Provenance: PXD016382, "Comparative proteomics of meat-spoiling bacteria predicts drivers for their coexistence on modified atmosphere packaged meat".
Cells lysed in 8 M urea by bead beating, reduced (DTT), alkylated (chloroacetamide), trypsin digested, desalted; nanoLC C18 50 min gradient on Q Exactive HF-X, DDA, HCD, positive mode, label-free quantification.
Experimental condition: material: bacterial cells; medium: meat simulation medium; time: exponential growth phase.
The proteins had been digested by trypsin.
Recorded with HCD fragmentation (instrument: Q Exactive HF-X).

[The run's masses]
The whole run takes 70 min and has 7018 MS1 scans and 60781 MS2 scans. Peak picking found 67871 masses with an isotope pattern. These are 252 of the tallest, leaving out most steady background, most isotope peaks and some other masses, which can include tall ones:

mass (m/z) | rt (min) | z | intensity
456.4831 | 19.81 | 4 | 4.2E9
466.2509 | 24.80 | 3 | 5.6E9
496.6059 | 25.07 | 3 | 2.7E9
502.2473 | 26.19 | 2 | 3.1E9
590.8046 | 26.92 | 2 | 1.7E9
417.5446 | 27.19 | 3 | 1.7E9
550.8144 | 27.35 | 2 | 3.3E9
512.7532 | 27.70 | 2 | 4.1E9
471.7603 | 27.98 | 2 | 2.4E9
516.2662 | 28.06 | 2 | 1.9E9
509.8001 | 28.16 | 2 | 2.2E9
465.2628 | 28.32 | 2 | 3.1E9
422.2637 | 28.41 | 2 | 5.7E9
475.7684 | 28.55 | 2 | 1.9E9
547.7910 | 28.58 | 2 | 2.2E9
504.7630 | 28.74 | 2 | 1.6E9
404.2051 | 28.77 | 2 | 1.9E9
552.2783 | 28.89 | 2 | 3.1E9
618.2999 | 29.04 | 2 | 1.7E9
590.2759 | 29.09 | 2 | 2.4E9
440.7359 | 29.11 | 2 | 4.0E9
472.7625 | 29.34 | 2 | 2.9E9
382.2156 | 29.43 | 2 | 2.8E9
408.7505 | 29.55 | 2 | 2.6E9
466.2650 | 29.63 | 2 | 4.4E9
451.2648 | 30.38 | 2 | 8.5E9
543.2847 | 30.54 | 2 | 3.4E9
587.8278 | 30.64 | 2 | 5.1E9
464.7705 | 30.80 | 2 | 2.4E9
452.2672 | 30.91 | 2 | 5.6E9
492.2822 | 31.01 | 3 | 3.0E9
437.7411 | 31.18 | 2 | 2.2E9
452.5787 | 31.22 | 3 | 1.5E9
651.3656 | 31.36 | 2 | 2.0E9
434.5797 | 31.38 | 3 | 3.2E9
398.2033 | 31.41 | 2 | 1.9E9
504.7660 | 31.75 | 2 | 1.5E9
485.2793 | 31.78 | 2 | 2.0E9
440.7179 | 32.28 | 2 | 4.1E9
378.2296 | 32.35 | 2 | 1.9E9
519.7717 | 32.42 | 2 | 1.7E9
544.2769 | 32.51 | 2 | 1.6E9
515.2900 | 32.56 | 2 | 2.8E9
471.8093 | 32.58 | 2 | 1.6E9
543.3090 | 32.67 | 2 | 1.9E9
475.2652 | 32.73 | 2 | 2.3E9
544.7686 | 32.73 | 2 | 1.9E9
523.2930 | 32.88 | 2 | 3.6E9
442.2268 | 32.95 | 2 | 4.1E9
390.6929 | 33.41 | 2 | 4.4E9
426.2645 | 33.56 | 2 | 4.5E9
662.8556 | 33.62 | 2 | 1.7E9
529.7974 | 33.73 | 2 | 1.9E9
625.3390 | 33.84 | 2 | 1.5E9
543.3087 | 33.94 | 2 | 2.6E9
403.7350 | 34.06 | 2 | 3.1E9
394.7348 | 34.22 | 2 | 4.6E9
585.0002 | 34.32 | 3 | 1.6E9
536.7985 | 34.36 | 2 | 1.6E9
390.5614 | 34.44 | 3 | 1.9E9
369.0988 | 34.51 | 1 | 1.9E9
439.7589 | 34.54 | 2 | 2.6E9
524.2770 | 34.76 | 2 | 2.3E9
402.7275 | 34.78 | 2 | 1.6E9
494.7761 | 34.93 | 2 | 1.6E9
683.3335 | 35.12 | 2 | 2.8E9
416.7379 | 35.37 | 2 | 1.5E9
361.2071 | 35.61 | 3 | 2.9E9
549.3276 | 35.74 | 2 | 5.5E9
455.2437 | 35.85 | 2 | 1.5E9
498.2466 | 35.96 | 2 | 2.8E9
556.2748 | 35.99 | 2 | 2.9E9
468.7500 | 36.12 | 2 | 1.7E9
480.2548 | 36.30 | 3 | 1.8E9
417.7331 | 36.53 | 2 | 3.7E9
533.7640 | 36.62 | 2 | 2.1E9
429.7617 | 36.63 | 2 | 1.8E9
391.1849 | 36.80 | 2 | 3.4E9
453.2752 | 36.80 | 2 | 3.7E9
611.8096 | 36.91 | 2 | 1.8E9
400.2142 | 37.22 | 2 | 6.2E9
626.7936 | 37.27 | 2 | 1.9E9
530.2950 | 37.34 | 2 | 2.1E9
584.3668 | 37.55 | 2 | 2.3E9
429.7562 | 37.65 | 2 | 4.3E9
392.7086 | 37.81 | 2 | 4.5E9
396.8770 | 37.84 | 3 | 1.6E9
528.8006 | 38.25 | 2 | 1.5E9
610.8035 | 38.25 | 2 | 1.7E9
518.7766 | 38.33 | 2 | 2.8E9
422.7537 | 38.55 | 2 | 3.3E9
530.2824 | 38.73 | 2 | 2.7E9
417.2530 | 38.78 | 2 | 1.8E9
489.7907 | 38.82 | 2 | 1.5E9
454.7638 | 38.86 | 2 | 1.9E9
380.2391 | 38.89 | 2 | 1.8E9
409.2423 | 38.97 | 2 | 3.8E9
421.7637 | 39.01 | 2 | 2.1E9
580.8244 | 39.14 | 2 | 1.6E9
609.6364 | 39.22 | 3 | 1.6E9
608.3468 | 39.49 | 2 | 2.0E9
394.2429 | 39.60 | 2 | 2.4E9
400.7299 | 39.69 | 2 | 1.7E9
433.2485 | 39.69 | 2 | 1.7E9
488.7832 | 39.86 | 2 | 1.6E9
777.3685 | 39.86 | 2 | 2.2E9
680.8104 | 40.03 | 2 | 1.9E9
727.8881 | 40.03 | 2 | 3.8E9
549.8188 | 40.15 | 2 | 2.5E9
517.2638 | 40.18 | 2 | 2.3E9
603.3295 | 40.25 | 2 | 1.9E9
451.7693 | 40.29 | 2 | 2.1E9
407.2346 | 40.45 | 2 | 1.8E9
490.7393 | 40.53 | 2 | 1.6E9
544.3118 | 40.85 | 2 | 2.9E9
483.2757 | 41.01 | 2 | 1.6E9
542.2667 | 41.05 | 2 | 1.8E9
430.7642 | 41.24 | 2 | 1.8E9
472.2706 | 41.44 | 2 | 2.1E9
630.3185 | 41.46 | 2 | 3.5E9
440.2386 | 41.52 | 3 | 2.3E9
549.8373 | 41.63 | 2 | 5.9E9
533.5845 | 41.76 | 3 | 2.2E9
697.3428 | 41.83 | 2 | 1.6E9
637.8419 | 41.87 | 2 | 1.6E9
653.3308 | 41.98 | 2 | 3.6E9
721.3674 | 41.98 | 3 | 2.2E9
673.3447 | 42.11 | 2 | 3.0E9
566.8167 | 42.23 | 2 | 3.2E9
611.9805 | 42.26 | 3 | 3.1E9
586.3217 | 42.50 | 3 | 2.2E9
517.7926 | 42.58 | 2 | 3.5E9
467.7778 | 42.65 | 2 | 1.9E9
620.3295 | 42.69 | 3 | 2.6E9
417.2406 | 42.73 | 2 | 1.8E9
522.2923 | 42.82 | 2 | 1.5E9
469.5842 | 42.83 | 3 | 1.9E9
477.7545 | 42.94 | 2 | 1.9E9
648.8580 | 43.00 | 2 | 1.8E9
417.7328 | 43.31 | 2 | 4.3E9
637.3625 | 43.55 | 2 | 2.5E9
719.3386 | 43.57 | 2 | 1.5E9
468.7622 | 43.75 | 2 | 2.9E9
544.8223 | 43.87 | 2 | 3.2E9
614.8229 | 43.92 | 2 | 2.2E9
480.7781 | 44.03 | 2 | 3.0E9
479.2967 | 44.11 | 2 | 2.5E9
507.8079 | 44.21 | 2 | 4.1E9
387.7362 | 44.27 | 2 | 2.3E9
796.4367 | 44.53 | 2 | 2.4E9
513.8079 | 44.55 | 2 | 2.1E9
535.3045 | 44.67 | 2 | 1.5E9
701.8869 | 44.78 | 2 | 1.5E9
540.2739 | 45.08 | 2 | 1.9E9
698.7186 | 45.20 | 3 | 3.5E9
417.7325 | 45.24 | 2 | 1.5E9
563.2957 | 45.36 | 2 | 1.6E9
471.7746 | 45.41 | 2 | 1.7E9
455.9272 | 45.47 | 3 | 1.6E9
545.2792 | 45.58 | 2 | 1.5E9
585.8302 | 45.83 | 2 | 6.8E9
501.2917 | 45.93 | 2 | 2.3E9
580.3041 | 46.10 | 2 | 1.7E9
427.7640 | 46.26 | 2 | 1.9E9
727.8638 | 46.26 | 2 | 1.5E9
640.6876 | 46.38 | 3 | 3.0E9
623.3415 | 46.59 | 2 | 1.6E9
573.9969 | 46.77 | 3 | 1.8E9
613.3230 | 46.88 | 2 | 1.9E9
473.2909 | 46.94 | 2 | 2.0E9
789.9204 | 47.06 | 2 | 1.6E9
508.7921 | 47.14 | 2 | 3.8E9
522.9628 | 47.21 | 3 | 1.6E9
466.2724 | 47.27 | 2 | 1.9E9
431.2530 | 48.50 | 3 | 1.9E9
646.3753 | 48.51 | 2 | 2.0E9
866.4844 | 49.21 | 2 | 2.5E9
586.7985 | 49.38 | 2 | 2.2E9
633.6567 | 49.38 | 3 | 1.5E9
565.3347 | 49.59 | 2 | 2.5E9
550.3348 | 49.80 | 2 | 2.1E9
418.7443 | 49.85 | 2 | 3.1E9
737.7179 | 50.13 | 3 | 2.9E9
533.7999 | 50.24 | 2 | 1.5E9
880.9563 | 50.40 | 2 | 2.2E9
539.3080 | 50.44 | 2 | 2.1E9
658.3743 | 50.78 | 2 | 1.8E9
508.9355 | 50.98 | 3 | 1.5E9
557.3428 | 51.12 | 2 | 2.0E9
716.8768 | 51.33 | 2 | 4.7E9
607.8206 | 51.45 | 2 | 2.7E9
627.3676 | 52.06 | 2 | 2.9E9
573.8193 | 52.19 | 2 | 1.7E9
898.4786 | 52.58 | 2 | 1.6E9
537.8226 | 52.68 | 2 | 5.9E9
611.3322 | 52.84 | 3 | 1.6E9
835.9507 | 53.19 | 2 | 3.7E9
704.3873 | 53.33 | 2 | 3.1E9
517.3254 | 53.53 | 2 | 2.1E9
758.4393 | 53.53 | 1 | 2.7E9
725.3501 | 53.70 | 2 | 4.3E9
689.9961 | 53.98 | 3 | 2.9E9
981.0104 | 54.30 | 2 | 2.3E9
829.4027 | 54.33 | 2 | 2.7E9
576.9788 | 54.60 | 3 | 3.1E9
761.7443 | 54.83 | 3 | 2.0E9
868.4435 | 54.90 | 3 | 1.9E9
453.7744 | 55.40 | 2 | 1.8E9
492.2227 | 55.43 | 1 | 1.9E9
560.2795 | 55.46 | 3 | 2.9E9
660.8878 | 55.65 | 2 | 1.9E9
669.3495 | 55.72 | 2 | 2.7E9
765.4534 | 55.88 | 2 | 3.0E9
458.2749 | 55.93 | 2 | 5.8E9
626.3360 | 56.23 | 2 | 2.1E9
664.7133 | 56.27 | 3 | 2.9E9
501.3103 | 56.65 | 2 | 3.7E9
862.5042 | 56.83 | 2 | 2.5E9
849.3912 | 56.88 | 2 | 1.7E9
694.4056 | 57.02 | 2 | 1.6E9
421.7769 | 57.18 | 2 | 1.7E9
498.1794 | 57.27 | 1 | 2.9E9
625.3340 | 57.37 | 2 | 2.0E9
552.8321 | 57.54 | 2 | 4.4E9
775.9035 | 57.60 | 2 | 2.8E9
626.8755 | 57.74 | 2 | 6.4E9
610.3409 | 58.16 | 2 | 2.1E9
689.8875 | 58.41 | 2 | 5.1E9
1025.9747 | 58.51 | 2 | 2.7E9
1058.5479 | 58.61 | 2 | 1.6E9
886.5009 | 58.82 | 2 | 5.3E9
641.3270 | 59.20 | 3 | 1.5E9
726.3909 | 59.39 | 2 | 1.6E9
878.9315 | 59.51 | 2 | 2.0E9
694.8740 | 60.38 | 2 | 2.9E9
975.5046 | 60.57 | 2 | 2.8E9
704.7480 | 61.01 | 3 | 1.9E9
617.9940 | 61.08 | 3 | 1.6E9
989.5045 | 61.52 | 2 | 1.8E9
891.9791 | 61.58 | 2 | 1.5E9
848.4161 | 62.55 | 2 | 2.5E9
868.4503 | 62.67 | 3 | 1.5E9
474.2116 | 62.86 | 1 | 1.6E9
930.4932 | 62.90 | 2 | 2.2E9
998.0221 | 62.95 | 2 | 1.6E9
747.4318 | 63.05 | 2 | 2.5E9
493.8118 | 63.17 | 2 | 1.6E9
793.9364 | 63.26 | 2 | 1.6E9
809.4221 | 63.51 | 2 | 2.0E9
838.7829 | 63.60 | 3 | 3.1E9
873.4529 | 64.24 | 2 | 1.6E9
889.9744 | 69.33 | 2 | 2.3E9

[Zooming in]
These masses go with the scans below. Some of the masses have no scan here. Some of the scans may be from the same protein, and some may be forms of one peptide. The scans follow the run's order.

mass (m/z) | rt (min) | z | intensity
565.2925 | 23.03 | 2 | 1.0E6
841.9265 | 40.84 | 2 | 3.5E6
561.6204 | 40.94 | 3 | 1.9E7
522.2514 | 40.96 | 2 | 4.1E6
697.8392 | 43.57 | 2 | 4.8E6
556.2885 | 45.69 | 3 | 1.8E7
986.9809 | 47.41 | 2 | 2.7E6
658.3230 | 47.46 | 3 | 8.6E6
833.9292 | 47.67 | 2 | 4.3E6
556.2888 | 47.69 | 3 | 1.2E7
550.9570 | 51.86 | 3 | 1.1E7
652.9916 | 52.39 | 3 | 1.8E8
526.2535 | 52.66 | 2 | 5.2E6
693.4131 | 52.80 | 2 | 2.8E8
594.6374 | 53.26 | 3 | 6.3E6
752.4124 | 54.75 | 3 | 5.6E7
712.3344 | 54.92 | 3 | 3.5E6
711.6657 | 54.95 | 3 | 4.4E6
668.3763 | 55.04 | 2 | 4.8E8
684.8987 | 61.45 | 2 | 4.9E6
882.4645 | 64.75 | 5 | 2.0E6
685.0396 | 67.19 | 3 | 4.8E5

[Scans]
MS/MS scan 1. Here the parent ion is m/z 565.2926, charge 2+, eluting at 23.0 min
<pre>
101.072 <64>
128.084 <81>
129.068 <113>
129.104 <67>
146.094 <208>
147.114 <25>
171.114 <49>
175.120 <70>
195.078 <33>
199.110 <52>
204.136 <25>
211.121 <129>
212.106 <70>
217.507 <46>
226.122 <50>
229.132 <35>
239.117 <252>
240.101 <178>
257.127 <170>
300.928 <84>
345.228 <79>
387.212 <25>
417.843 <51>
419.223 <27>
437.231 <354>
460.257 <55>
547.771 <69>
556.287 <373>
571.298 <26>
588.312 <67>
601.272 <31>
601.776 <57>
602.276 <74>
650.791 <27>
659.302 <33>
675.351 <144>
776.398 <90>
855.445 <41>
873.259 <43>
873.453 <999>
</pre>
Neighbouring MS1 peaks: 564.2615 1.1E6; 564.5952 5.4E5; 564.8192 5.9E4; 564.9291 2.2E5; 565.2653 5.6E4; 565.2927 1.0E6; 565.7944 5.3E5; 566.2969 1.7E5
Possible sequences:
1. QQPTSQDAVR [99%]
Annotation: y1 = 175.120 | y3 = 345.228 | y4 = 460.257 | y5 = 588.312 | y6 = 675.351 | y7 = 776.398 | y8 = 873.453 | y8 2+ = 437.231 | b2 = 257.127 | y8-H2O = 855.445 | b2-H2O = 239.117 | b2-NH3 = 240.101 | a1 = 101.072 | a2 = 229.132 | parent-H2O 2+ = 556.287 | int. AV = 171.114 | int. PT = 199.110 | int. QP = 226.122

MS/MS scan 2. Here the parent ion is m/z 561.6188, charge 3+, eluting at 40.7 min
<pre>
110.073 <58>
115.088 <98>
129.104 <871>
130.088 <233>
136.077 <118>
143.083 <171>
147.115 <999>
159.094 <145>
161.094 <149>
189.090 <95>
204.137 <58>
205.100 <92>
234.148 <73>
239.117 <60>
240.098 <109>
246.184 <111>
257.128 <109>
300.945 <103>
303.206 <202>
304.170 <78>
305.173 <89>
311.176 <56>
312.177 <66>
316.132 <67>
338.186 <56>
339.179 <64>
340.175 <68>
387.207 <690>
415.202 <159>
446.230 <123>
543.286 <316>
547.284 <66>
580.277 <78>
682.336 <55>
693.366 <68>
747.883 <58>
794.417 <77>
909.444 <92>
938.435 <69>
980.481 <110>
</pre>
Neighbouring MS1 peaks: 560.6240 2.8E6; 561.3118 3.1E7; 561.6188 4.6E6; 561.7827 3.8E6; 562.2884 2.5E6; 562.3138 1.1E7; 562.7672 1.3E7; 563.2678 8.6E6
Possible sequences:
1. TSLYQHGTLAM(ox)LM(ox)GK [90%]
Annotation: y1 = 147.115 | y2 = 204.137 | y6 = 682.336 | y13 2+ = 747.883 | b2 = 189.090 | y1-H2O = 129.104 | y1-NH3 = 130.088 | a2 = 161.094 | immonium H = 110.073 | immonium Y = 136.077
Probable co-eluting peptide: AAADTLEFER/2 at m/z 561.78, with b2 = 143.083 | b6 = 543.286 | y4 = 580.277 | y5 = 693.366 | y6 = 794.417 | y7 = 909.444 | y8 = 980.481

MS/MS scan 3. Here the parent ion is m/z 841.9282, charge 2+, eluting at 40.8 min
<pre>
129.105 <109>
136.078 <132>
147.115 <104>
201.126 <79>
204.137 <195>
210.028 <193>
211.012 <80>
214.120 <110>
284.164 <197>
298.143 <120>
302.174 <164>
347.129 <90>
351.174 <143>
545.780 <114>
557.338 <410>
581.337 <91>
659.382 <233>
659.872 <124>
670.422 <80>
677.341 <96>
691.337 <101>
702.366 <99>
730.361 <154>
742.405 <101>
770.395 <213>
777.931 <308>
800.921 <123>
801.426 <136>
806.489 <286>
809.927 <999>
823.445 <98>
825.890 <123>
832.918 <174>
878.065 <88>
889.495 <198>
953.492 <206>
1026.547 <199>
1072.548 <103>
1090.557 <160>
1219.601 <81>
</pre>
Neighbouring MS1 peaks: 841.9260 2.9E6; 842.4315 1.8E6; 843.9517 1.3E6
Possible sequences:
1. TSLYQHGTLAM(ox)LM(ox)GK [99%]
Annotation: y1 = 147.115 | y2 = 204.137 | y3 = 351.174 | y9 = 953.492 | y10 = 1090.557 | y10 2+ = 545.780 | y12 2+ = 691.337 | b3 = 302.174 | b6 = 730.361 | b10 = 1072.548 | b11 = 1219.601 | y1-H2O = 129.105 | y9-CH4SO = 889.495 | y10-CH4SO = 1026.547 | b3-H2O = 284.164 | a6 = 702.366 | parent-CH4SO 2+ = 809.927 | parent-H2O 2+ = 832.918 | immonium Y = 136.078

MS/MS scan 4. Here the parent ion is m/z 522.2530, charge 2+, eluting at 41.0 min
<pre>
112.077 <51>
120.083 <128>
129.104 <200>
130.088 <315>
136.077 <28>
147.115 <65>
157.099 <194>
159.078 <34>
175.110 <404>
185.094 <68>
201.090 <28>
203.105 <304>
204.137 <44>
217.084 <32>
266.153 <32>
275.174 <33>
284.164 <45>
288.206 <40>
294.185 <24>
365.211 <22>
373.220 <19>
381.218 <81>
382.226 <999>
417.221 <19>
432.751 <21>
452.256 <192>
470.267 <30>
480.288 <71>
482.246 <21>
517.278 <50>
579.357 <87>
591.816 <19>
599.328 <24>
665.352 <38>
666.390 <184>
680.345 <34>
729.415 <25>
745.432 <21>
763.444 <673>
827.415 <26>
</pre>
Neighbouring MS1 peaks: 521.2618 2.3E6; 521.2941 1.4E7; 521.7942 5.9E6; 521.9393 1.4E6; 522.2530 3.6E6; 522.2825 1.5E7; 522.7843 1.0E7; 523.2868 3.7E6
Possible sequences:
1. TDFYGGDLR [90%]
Annotation: y2 = 288.206 | y5 = 517.278 | y6 = 680.345 | y7 = 827.415 | b2 = 217.084 | immonium F = 120.083 | immonium Y = 136.077

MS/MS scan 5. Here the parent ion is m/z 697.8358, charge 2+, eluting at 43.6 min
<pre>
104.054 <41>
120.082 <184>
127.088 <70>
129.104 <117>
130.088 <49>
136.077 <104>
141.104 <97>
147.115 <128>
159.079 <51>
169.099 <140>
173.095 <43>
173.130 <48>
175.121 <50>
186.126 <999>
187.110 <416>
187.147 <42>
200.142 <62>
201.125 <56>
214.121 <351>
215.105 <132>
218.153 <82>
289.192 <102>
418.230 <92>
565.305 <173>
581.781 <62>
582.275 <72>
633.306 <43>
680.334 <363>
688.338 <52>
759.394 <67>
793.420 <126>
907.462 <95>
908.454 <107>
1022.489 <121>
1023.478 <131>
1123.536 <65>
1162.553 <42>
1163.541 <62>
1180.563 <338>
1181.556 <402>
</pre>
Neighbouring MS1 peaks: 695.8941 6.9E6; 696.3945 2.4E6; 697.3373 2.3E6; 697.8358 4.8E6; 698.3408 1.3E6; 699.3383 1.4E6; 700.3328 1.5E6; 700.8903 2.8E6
Possible sequences: none found

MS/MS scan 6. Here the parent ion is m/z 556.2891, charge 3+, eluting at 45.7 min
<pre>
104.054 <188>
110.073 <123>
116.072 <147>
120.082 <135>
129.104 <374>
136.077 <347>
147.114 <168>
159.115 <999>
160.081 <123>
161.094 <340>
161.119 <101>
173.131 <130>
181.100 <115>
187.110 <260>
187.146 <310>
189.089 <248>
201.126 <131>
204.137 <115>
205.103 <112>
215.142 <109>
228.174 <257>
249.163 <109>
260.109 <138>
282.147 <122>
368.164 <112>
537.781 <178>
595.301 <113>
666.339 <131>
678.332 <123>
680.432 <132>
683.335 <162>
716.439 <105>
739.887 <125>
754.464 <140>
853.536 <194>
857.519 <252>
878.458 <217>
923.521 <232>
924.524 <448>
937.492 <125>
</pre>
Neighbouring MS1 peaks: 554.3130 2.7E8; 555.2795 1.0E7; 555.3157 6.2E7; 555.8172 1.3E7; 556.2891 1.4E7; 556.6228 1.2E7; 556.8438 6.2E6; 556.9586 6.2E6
Relative to scan 2, the neutral mass is about 15.99 Da lighter. The peaks in common include scan 2's b2, y1 and y2. Shifted by that mass, divided by the ion's charge: scan 2's y6 to 666.339, y13 2+ to 739.887.
Possible sequences:
1. TSLYQHGTLAMLM(ox)GK [55%]
2. TSLYQHGTLAM(ox)LMGK [45%]
The doubt is over which residue is modified.
Annotation under the best match: y1 = 147.114 | y2 = 204.137 | y5 = 595.301 | y6 = 666.339 | y9 = 937.492 | y10 2+ = 537.781 | y13 2+ = 739.887 | b2 = 189.089 | y1-H2O = 129.104 | y2-NH3 = 187.110 | a2 = 161.094 | immonium M = 104.054 | immonium H = 110.073 | immonium Y = 136.077

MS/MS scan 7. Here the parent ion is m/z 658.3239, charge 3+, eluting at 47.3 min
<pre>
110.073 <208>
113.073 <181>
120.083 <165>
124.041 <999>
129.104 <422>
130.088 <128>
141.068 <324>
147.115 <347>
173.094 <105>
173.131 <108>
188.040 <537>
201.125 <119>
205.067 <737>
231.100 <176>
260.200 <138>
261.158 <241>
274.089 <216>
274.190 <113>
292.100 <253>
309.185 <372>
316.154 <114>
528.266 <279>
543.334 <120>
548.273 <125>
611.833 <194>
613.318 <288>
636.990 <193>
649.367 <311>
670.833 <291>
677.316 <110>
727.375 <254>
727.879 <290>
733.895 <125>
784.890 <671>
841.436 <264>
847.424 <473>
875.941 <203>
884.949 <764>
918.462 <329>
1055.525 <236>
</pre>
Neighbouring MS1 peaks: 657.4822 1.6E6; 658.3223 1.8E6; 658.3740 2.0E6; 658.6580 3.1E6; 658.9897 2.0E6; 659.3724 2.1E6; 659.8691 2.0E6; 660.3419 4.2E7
Possible sequences:
1. GM(ox)SLDLDGLHAGIEASEGGK [70%]
2. GM(ox)SLDIDGLHAGIEASEGGK [30%]
The I/L forms fit the peaks equally well.
Annotation under the best match: y1 = 147.115 | y3 = 261.158 | y6 = 548.273 | y7 = 677.316 | y9 = 847.424 | y10 = 918.462 | y11 = 1055.525 | y11 2+ = 528.266 | y13 2+ = 613.318 | y14 2+ = 670.833 | y15 2+ = 727.375 | y16 2+ = 784.890 | y17 2+ = 841.436 | y18 2+ = 884.949 | b2 = 205.067 | b3 = 292.100 | y1-H2O = 129.104 | y1-NH3 = 130.088 | y18-H2O 2+ = 875.941 | b2-CH4SO = 141.068 | b3-H2O = 274.089 | parent-CH4SO 3+ = 636.990 | int. SL-CO = 173.131 | int. SL = 201.125 | int. SLD = 316.154 | immonium H = 110.073 | y15 2+ M+1 = 727.879

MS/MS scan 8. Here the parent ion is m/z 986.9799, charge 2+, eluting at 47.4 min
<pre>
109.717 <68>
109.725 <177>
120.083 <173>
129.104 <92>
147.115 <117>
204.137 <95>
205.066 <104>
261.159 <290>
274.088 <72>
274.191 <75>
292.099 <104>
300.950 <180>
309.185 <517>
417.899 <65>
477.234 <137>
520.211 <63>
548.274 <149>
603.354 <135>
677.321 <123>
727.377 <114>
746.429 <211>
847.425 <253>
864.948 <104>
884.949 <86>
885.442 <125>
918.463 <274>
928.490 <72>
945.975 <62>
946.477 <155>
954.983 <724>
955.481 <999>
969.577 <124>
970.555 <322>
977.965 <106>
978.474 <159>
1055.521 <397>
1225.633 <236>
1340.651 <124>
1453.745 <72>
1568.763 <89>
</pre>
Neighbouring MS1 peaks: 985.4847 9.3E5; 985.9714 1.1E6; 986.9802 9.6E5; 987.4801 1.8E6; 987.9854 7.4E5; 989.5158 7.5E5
Possible sequences:
1. GM(ox)SLDLDGLHAGIEASEGGK [70%]
2. GM(ox)SLDIDGLHAGIEASEGGK [30%]
The I/L forms fit the peaks equally well.
Annotation under the best match: y1 = 147.115 | y2 = 204.137 | y3 = 261.159 | y5 = 477.234 | y6 = 548.274 | y7 = 677.321 | y9 = 847.425 | y10 = 918.463 | y11 = 1055.521 | y13 = 1225.633 | y14 = 1340.651 | y15 = 1453.745 | y15 2+ = 727.377 | y16 = 1568.763 | y18 2+ = 884.949 | b2 = 205.066 | b3 = 292.099 | b5 = 520.211 | y1-H2O = 129.104 | b3-H2O = 274.088 | parent-CH4SO 2+ = 954.983 | parent-H2O 2+ = 977.965 | parent-NH3 2+ = 978.474 | parent-CH4SO 2+ M+1 = 955.481

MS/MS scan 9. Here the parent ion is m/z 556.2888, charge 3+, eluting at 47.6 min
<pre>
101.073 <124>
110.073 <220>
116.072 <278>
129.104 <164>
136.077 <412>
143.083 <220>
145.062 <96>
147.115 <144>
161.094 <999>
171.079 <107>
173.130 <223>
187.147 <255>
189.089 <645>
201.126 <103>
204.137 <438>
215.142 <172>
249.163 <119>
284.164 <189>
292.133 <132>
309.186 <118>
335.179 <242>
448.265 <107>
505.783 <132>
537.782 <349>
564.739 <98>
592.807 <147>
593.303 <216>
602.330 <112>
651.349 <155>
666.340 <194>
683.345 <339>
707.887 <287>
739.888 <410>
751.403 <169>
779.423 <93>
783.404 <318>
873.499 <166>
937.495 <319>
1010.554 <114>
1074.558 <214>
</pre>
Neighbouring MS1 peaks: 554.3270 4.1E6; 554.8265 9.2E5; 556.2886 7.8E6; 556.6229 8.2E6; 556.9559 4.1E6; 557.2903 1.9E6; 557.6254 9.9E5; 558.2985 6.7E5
Compared with scan 2, this peptide measures about 15.99 Da lighter. Recurring here: that scan's b2, y1 and y2. Moved by the same mass, divided by the ion's charge: scan 2's y6 to 666.340, y13 2+ to 739.888.
Possible sequences:
1. TSLYQHGTLAM(ox)LMGK [99%]
Annotation: y1 = 147.115 | y2 = 204.137 | y3 = 335.179 | y4 = 448.265 | y6 = 666.340 | y7 = 779.423 | y9 = 937.495 | y10 = 1074.558 | y10 2+ = 537.782 | y12 2+ = 683.345 | y13 2+ = 739.888 | y14 2+ = 783.404 | b2 = 189.089 | b5 = 593.303 | y1-H2O = 129.104 | y9-CH4SO = 873.499 | y10-CH4SO = 1010.554 | y10-CH4SO 2+ = 505.783 | y11-H2O 2+ = 592.807 | y12-CH4SO 2+ = 651.349 | y13-CH4SO 2+ = 707.887 | y14-CH4SO 2+ = 751.403 | b2-H2O = 171.079 | b3-H2O = 284.164 | a2 = 161.094 | int. SL-CO = 173.130 | int. TL-CO = 187.147 | int. SL = 201.126 | int. TL = 215.142 | int. YQ = 292.133 | immonium Q = 101.073 | immonium H = 110.073 | immonium Y = 136.077

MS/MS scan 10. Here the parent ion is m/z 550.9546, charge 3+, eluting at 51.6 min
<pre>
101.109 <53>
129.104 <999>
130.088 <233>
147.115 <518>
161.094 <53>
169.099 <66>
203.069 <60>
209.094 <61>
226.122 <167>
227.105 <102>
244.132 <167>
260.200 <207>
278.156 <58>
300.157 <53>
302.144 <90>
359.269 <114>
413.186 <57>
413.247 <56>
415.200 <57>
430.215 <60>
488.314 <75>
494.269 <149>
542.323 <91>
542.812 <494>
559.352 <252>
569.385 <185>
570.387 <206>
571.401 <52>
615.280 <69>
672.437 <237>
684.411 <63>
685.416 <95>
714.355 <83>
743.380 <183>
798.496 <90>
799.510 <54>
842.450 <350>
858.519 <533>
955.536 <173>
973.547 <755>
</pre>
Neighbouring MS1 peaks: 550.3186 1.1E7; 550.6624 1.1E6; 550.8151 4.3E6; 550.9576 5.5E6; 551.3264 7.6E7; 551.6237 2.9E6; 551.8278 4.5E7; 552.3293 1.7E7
Possible sequences:
1. TSLYQHGTLAMLMGK [60%]
Annotation: y1 = 147.115 | y1-H2O = 129.104 | y1-NH3 = 130.088 | a2 = 161.094 | immonium K = 101.109

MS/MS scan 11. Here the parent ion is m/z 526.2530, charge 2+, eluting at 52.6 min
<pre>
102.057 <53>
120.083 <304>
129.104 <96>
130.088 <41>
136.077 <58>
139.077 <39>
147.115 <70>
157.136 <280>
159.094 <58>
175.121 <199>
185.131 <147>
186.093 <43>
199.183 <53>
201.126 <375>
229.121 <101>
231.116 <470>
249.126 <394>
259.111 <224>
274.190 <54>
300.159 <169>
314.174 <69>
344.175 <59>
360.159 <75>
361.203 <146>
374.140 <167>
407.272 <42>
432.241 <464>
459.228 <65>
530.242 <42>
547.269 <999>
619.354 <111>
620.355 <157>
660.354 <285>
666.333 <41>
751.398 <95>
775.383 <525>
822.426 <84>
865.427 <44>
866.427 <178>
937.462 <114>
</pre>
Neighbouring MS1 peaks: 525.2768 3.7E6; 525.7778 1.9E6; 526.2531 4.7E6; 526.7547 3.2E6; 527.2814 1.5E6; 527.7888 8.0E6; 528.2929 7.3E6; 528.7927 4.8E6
Possible sequences:
1. EFDIDAWR [99%]
Annotation: y1 = 175.121 | y2 = 361.203 | y3 = 432.241 | y4 = 547.269 | y5 = 660.354 | y6 = 775.383 | y2-NH3 = 344.175 | y4-NH3 = 530.242 | b2-H2O = 259.111 | b3-H2O = 374.140 | a1 = 102.057 | a2 = 249.126 | int. DI-CO = 201.126 | int. DI = 229.121 | immonium F = 120.083 | immonium W = 159.094
Probable co-eluting peptide: LADMPDFIK/2 at m/z 525.28, with y1 = 147.115 | b2 = 185.131 | b3 = 300.159 | y3 = 407.272 | y5 = 619.354 | y7 = 865.427

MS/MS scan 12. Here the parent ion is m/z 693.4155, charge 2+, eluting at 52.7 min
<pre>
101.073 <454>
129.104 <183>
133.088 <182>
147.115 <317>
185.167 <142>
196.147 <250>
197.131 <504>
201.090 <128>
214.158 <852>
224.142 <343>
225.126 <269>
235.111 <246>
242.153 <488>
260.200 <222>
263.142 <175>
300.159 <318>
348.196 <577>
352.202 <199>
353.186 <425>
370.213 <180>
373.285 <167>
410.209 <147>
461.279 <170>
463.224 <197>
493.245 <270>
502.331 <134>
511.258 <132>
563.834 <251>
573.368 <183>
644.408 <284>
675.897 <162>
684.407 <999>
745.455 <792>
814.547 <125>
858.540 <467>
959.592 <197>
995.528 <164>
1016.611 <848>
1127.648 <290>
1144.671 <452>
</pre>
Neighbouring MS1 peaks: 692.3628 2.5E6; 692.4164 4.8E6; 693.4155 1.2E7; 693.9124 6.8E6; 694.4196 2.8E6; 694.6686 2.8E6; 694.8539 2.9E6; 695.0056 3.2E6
Possible sequences:
1. QLQGTITAAELLK [99%]
Annotation: y1 = 147.115 | y2 = 260.200 | y3 = 373.285 | y4 = 502.331 | y5 = 573.368 | y6 = 644.408 | y7 = 745.455 | y8 = 858.540 | y9 = 959.592 | y10 = 1016.611 | y11 = 1144.671 | b2 = 242.153 | b3 = 370.213 | y1-H2O = 129.104 | y11-NH3 = 1127.648 | y11-H2O 2+ = 563.834 | b2-H2O = 224.142 | b2-NH3 = 225.126 | b3-H2O = 352.202 | b3-NH3 = 353.186 | b4-NH3 = 410.209 | b5-NH3 = 511.258 | b10-H2O = 995.528 | a1 = 101.073 | a2 = 214.158 | parent-H2O 2+ = 684.407 | int. AE = 201.090

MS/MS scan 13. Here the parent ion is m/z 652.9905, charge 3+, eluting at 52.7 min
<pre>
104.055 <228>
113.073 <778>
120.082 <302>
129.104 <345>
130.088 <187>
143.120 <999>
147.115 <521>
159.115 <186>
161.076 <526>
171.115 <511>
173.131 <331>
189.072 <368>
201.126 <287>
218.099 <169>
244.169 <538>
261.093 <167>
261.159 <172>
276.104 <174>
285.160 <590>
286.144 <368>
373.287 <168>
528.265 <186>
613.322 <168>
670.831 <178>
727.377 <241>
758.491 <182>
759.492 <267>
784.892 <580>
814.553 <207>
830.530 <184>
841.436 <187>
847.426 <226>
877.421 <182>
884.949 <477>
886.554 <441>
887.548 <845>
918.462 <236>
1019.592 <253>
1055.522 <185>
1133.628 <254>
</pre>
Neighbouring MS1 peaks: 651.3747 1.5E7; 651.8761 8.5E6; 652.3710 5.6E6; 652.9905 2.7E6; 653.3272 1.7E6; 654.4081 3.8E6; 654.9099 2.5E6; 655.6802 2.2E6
Possible sequences:
1. GMSLDLDGLHAGIEASEGGK [70%]
2. GMSLDIDGLHAGIEASEGGK [30%]
The I/L forms fit the peaks equally well.
Annotation under the best match: y1 = 147.115 | y3 = 261.159 | y9 = 847.426 | y10 = 918.462 | y11 = 1055.522 | y11 2+ = 528.265 | y13 2+ = 613.322 | y14 2+ = 670.831 | y15 2+ = 727.377 | y16 2+ = 784.892 | y17 2+ = 841.436 | y18 2+ = 884.949 | b2 = 189.072 | b3 = 276.104 | b18 2+ = 877.421 | y1-H2O = 129.104 | y1-NH3 = 130.088 | a2 = 161.076 | int. LDG = 286.144 | immonium M = 104.055

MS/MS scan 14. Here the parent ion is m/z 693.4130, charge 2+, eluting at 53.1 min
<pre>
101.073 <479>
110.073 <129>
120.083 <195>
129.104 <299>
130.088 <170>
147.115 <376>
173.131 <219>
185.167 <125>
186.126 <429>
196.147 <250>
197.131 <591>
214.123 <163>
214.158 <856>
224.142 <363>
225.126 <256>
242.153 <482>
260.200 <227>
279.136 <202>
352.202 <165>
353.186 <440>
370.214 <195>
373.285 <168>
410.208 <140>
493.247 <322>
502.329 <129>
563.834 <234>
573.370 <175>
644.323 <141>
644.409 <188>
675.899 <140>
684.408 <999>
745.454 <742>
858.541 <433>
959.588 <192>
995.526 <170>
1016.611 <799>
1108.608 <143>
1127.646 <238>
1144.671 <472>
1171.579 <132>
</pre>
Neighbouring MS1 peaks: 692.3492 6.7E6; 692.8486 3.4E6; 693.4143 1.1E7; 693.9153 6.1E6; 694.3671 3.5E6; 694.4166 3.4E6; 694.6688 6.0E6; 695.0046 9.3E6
The same precursor as scan 12 and at about the same time. Shared peaks include scan 12's y4, y5, y6, y7, y8, y9, y10 and y11.
Possible sequences:
1. QLQGTITAAELLK [99%]
Annotation: y1 = 147.115 | y2 = 260.200 | y3 = 373.285 | y4 = 502.329 | y5 = 573.370 | y6 = 644.409 | y7 = 745.454 | y8 = 858.541 | y9 = 959.588 | y10 = 1016.611 | y11 = 1144.671 | b2 = 242.153 | b3 = 370.214 | y1-H2O = 129.104 | y1-NH3 = 130.088 | y11-NH3 = 1127.646 | y11-H2O 2+ = 563.834 | b2-H2O = 224.142 | b2-NH3 = 225.126 | b3-H2O = 352.202 | b3-NH3 = 353.186 | b4-NH3 = 410.208 | b10-H2O = 995.526 | b11-H2O = 1108.608 | a1 = 101.073 | a2 = 214.158 | parent-H2O 2+ = 684.408

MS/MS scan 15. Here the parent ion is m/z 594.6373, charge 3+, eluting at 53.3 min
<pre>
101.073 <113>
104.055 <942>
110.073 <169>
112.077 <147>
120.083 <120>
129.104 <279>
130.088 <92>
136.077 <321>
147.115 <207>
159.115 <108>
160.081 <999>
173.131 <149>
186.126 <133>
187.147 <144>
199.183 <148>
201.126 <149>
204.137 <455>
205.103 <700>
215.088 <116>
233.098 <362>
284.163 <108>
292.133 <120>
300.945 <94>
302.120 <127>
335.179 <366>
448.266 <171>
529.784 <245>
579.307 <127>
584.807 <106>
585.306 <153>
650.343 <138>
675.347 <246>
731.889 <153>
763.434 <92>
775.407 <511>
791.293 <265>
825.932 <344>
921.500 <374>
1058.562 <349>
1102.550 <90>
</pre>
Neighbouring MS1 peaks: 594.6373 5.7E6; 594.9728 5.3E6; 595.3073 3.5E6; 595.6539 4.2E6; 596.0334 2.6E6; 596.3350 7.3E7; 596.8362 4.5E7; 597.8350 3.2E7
Compared with scan 9, this peptide measures about 115.05 Da heavier. Shared peaks include that scan's y1, y2, y3 and y4.
Possible sequences:
1. MTSLYQHGTLAMLMGK [99%]
Annotation: y1 = 147.115 | y2 = 204.137 | y3 = 335.179 | y4 = 448.266 | y5 = 579.307 | y6 = 650.343 | y7 = 763.434 | y9 = 921.500 | y10 = 1058.562 | y10 2+ = 529.784 | y12 2+ = 675.347 | y13 2+ = 731.889 | y14 2+ = 775.407 | y15 2+ = 825.932 | b2 = 233.098 | y1-H2O = 129.104 | y1-NH3 = 130.088 | y2-H2O = 186.126 | y11-H2O 2+ = 584.807 | y11-NH3 2+ = 585.306 | b2-H2O = 215.088 | b3-H2O = 302.120 | a2 = 205.103 | a3 = 292.133 | int. SL-CO = 173.131 | int. SL = 201.126 | immonium Q = 101.073 | immonium M = 104.055 | immonium H = 110.073 | immonium Y = 136.077

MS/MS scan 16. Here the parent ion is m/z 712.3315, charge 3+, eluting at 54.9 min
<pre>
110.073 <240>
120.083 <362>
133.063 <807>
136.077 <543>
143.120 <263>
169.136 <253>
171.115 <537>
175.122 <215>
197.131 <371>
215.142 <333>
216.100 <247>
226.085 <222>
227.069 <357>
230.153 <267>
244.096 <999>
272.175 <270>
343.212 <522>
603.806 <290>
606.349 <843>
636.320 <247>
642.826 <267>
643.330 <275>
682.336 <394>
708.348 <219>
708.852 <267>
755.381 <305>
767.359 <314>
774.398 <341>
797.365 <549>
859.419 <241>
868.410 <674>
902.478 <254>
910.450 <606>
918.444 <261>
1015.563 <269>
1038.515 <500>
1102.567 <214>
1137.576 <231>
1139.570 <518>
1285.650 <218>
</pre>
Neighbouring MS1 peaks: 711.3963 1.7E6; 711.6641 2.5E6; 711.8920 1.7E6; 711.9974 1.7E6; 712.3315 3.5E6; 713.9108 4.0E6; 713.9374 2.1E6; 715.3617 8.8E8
Possible sequences:
1. DQTNQMMFNLLDSHDAPR with an M+2 precursor [95%]
Annotation: y1 = 175.122 | y2 = 272.175 | y3 = 343.212 | y6 = 682.336 | y7 = 797.365 | y8 = 910.450 | y10 = 1137.576 | y11 2+ = 642.826 | y12 2+ = 708.348 | b2 = 244.096 | b2-H2O = 226.085 | b2-NH3 = 227.069 | a2 = 216.100 | immonium H = 110.073 | immonium F = 120.083 | y11 2+ M+1 = 643.330 | y12 2+ M+1 = 708.852

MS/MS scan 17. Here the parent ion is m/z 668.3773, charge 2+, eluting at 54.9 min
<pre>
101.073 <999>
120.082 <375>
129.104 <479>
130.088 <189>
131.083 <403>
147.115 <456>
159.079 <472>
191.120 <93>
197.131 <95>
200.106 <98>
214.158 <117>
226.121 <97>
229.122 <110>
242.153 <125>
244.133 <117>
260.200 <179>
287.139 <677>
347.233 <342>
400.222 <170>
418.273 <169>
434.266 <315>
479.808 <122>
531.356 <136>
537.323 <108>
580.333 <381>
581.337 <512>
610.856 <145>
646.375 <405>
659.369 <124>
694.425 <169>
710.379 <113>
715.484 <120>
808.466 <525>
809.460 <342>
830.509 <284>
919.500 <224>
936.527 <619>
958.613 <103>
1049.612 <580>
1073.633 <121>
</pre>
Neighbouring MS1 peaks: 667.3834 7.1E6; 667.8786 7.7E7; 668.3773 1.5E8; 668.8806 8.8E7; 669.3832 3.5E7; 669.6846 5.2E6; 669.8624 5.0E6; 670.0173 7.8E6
Possible sequences:
1. SAQLQNIFSSIK [99%]
Annotation: y1 = 147.115 | y2 = 260.200 | y3 = 347.233 | y4 = 434.266 | y5 = 581.337 | y6 = 694.425 | y7 = 808.466 | y8 = 936.527 | y9 = 1049.612 | b2 = 159.079 | b3 = 287.139 | b4 = 400.222 | y1-H2O = 129.104 | y1-NH3 = 130.088 | y8-NH3 = 919.500 | y10-H2O 2+ = 580.333 | a2 = 131.083 | parent-H2O 2+ = 659.369 | int. AQ = 200.106 | int. QL-CO = 214.158 | int. QL = 242.153 | immonium Q = 101.073 | immonium F = 120.082

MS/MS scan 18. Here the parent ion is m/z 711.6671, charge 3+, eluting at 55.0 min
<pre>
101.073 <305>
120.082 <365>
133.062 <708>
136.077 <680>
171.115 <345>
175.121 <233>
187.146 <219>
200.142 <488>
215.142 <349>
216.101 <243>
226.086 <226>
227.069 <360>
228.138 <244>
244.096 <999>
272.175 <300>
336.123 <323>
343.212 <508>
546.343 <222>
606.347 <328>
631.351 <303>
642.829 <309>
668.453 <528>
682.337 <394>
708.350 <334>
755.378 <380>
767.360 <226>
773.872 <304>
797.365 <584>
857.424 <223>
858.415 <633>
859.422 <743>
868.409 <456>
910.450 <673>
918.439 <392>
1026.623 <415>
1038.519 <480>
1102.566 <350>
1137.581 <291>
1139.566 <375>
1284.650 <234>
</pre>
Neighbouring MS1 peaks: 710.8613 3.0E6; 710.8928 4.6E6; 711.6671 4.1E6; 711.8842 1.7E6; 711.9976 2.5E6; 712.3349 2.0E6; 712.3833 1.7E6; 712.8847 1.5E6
Possible sequences:
1. DQTNQMMFNLLDSHDAPR [99%]
Annotation: y1 = 175.121 | y2 = 272.175 | y3 = 343.212 | y6 = 682.337 | y7 = 797.365 | y8 = 910.450 | y10 = 1137.581 | y11 = 1284.650 | y11 2+ = 642.829 | y12 2+ = 708.350 | y13 2+ = 773.872 | b2 = 244.096 | b2-H2O = 226.086 | b2-NH3 = 227.069 | a2 = 216.101 | immonium Q = 101.073 | immonium F = 120.082
Probable co-eluting peptide: VALTGLTMAENFR/2 at m/z 711.88, with b2 = 171.115 | y6 = 767.360 | y7 = 868.409 | y9 = 1038.519 | y10 = 1139.566

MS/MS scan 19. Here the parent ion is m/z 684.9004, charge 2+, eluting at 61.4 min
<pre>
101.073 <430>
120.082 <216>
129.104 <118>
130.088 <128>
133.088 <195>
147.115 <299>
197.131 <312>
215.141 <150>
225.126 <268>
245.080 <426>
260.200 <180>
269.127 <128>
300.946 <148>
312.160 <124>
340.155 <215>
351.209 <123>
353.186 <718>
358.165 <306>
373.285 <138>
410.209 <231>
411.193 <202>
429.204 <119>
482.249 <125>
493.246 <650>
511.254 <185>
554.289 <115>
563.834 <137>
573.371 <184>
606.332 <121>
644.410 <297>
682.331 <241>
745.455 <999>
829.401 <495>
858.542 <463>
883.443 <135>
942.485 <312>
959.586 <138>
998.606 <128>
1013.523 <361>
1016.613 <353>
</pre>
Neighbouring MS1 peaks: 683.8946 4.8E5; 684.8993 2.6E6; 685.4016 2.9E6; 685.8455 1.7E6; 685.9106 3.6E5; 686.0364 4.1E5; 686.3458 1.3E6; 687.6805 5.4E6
Relative to scan 14, this peptide measures about 17.03 Da lighter. Shared peaks include scan 14's y2, y3, y5, y6, y7, y8, y9 and y10. Shifted by that mass: that scan's b2 to 225.126, b3 to 353.186.
Possible sequences:
1. (pyro)-QLQGTITAAELLK [99%]
Annotation: y1 = 147.115 | y2 = 260.200 | y3 = 373.285 | y5 = 573.371 | y6 = 644.410 | y7 = 745.455 | y8 = 858.542 | y9 = 959.586 | y10 = 1016.613 | b2 = 225.126 | b3 = 353.186 | b4 = 410.209 | b5 = 511.254 | y1-H2O = 129.104 | y1-NH3 = 130.088 | y10-H2O = 998.606 | y11-H2O 2+ = 563.834 | b5-H2O = 493.246 | b6-H2O = 606.332 | a2 = 197.131 | int. TI = 215.141 | immonium Q = 101.073
Probable co-eluting peptide: EDIALFAEMGFK/2 at m/z 685.84, with b2 = 245.080 | y3 = 351.209 | b3 = 358.165 | b4 = 429.204 | y4 = 482.249 | y6 = 682.331 | y7 = 829.401 | y8 = 942.485 | y9 = 1013.523

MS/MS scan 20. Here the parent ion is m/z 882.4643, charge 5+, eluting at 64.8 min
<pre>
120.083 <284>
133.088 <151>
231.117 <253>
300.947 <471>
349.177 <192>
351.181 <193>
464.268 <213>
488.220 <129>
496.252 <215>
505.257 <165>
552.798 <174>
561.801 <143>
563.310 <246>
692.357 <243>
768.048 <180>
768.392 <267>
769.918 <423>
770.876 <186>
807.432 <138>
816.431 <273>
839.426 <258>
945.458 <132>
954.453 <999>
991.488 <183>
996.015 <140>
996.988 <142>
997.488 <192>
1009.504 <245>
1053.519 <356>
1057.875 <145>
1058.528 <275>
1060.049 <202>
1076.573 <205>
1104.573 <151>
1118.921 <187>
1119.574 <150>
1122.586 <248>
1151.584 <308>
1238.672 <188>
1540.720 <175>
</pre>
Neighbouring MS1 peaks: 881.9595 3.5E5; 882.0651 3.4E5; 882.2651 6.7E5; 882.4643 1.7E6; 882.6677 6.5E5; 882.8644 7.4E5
Possible sequences:
1. VNHITDLDTLLPFASIHFYKPTQTLPFDQVDFETLSDK with an M+2 precursor [90%]
Annotation: y3 = 349.177 | y5 = 563.310 | y6 = 692.357 | y7 = 839.426 | y8 = 954.453 | y9 = 1053.519 | y13 = 1540.720 | y13 2+ = 770.876 | y27 3+ = 1057.875 | b3 = 351.181 | b4 = 464.268 | b9 = 1009.504 | b9 2+ = 505.257 | b10 = 1122.586 | b10 2+ = 561.801 | b9-H2O = 991.488 | b9-H2O 2+ = 496.252 | b10-H2O = 1104.573 | b10-H2O 2+ = 552.798 | int. PFDQ = 488.220 | immonium F = 120.083

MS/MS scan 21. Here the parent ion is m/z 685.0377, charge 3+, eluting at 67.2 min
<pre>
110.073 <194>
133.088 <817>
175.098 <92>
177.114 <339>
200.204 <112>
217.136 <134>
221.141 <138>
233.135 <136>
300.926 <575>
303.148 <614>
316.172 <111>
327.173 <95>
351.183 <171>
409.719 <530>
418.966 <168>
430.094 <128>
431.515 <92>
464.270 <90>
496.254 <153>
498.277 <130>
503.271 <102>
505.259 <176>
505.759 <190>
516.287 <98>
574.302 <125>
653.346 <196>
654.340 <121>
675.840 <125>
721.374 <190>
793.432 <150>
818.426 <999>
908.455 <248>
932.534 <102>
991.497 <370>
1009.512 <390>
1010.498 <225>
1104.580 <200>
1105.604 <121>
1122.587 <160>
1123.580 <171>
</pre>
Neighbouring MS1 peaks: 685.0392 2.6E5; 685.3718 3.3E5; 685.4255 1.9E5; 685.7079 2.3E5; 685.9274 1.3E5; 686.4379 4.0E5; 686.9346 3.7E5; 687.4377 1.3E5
Possible sequences:
1. VNHITDLDTLLPFASIHF [99%]
Annotation: y2 = 303.148 | y4 = 503.271 | y5 = 574.302 | y6 = 721.374 | y7 = 818.426 | y7 2+ = 409.719 | b3 = 351.183 | b4 = 464.270 | b7 = 793.432 | b8 = 908.455 | b9 = 1009.512 | b9 2+ = 505.259 | b10 = 1122.587 | b9-H2O = 991.497 | b9-H2O 2+ = 496.254 | b10-H2O = 1104.580 | int. PFA = 316.172 | int. PFASI = 516.287 | int. PFASIH = 653.346 | immonium H = 110.073 | b9 2+ M+1 = 505.759

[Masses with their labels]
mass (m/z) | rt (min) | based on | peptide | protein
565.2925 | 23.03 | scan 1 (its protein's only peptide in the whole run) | QQPTSQDAVR | Glycoside hydrolase family 73 protein (A0AB35G0F4) (rests on one peptide)
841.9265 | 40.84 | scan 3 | TSLYQHGTLAM(ox)LM(ox)GK | budA
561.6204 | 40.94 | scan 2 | TSLYQHGTLAM(ox)LM(ox)GK | budA
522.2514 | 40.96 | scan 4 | TDFYGGDLR | Neopullulanase (A0ABP2B3T5)
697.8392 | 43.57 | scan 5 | not assigned | -
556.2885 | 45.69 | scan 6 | TSLYQHGTLAMLM(ox)GK (site uncertain) | budA
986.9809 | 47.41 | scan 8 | GM(ox)SLDLDGLHAGIEASEGGK (I or L uncertain) | budA
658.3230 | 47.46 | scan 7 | GM(ox)SLDLDGLHAGIEASEGGK (I or L uncertain) | budA
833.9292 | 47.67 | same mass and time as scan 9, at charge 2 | TSLYQHGTLAM(ox)LMGK | budA
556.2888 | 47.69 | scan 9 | TSLYQHGTLAM(ox)LMGK | budA
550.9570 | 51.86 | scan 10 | TSLYQHGTLAMLMGK (uncertain) | budA, if the peptide is right
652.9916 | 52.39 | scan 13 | GMSLDLDGLHAGIEASEGGK (I or L uncertain) | budA
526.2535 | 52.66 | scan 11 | EFDIDAWR | Neopullulanase (A0ABP2B3T5)
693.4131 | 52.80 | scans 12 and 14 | QLQGTITAAELLK | budA
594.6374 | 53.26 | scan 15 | MTSLYQHGTLAMLMGK | budA
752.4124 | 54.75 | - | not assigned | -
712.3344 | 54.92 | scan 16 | DQTNQMMFNLLDSHDAPR with an M+2 precursor | Neopullulanase (A0ABP2B3T5)
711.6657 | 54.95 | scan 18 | DQTNQMMFNLLDSHDAPR | Neopullulanase (A0ABP2B3T5)
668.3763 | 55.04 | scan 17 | SAQLQNIFSSIK | budA
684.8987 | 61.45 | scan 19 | (pyro)-QLQGTITAAELLK | budA
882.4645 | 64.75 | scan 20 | VNHITDLDTLLPFASIHFYKPTQTLPFDQVDFETLSDK with an M+2 precursor | budA
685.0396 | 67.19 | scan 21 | VNHITDLDTLLPFASIHF | budA

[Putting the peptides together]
- Scans 2, 3, 6, 7, 8, 9, 12, 13, 14, 15, 17, 19, 20 and 21: 7 peptides of Alpha-acetolactate decarboxylase (budA, A0AB35G0U2). These scans cover residues 1-29, 61-98, 101-112 and 217-236 of its 237 residues. Scan 10 may belong here too.
- Scans 4, 11, 16 and 18: 3 peptides of Neopullulanase (C122C_0551, A0ABP2B3T5). These scans cover residues 178-186, 337-344 and 428-445 of its 591 residues.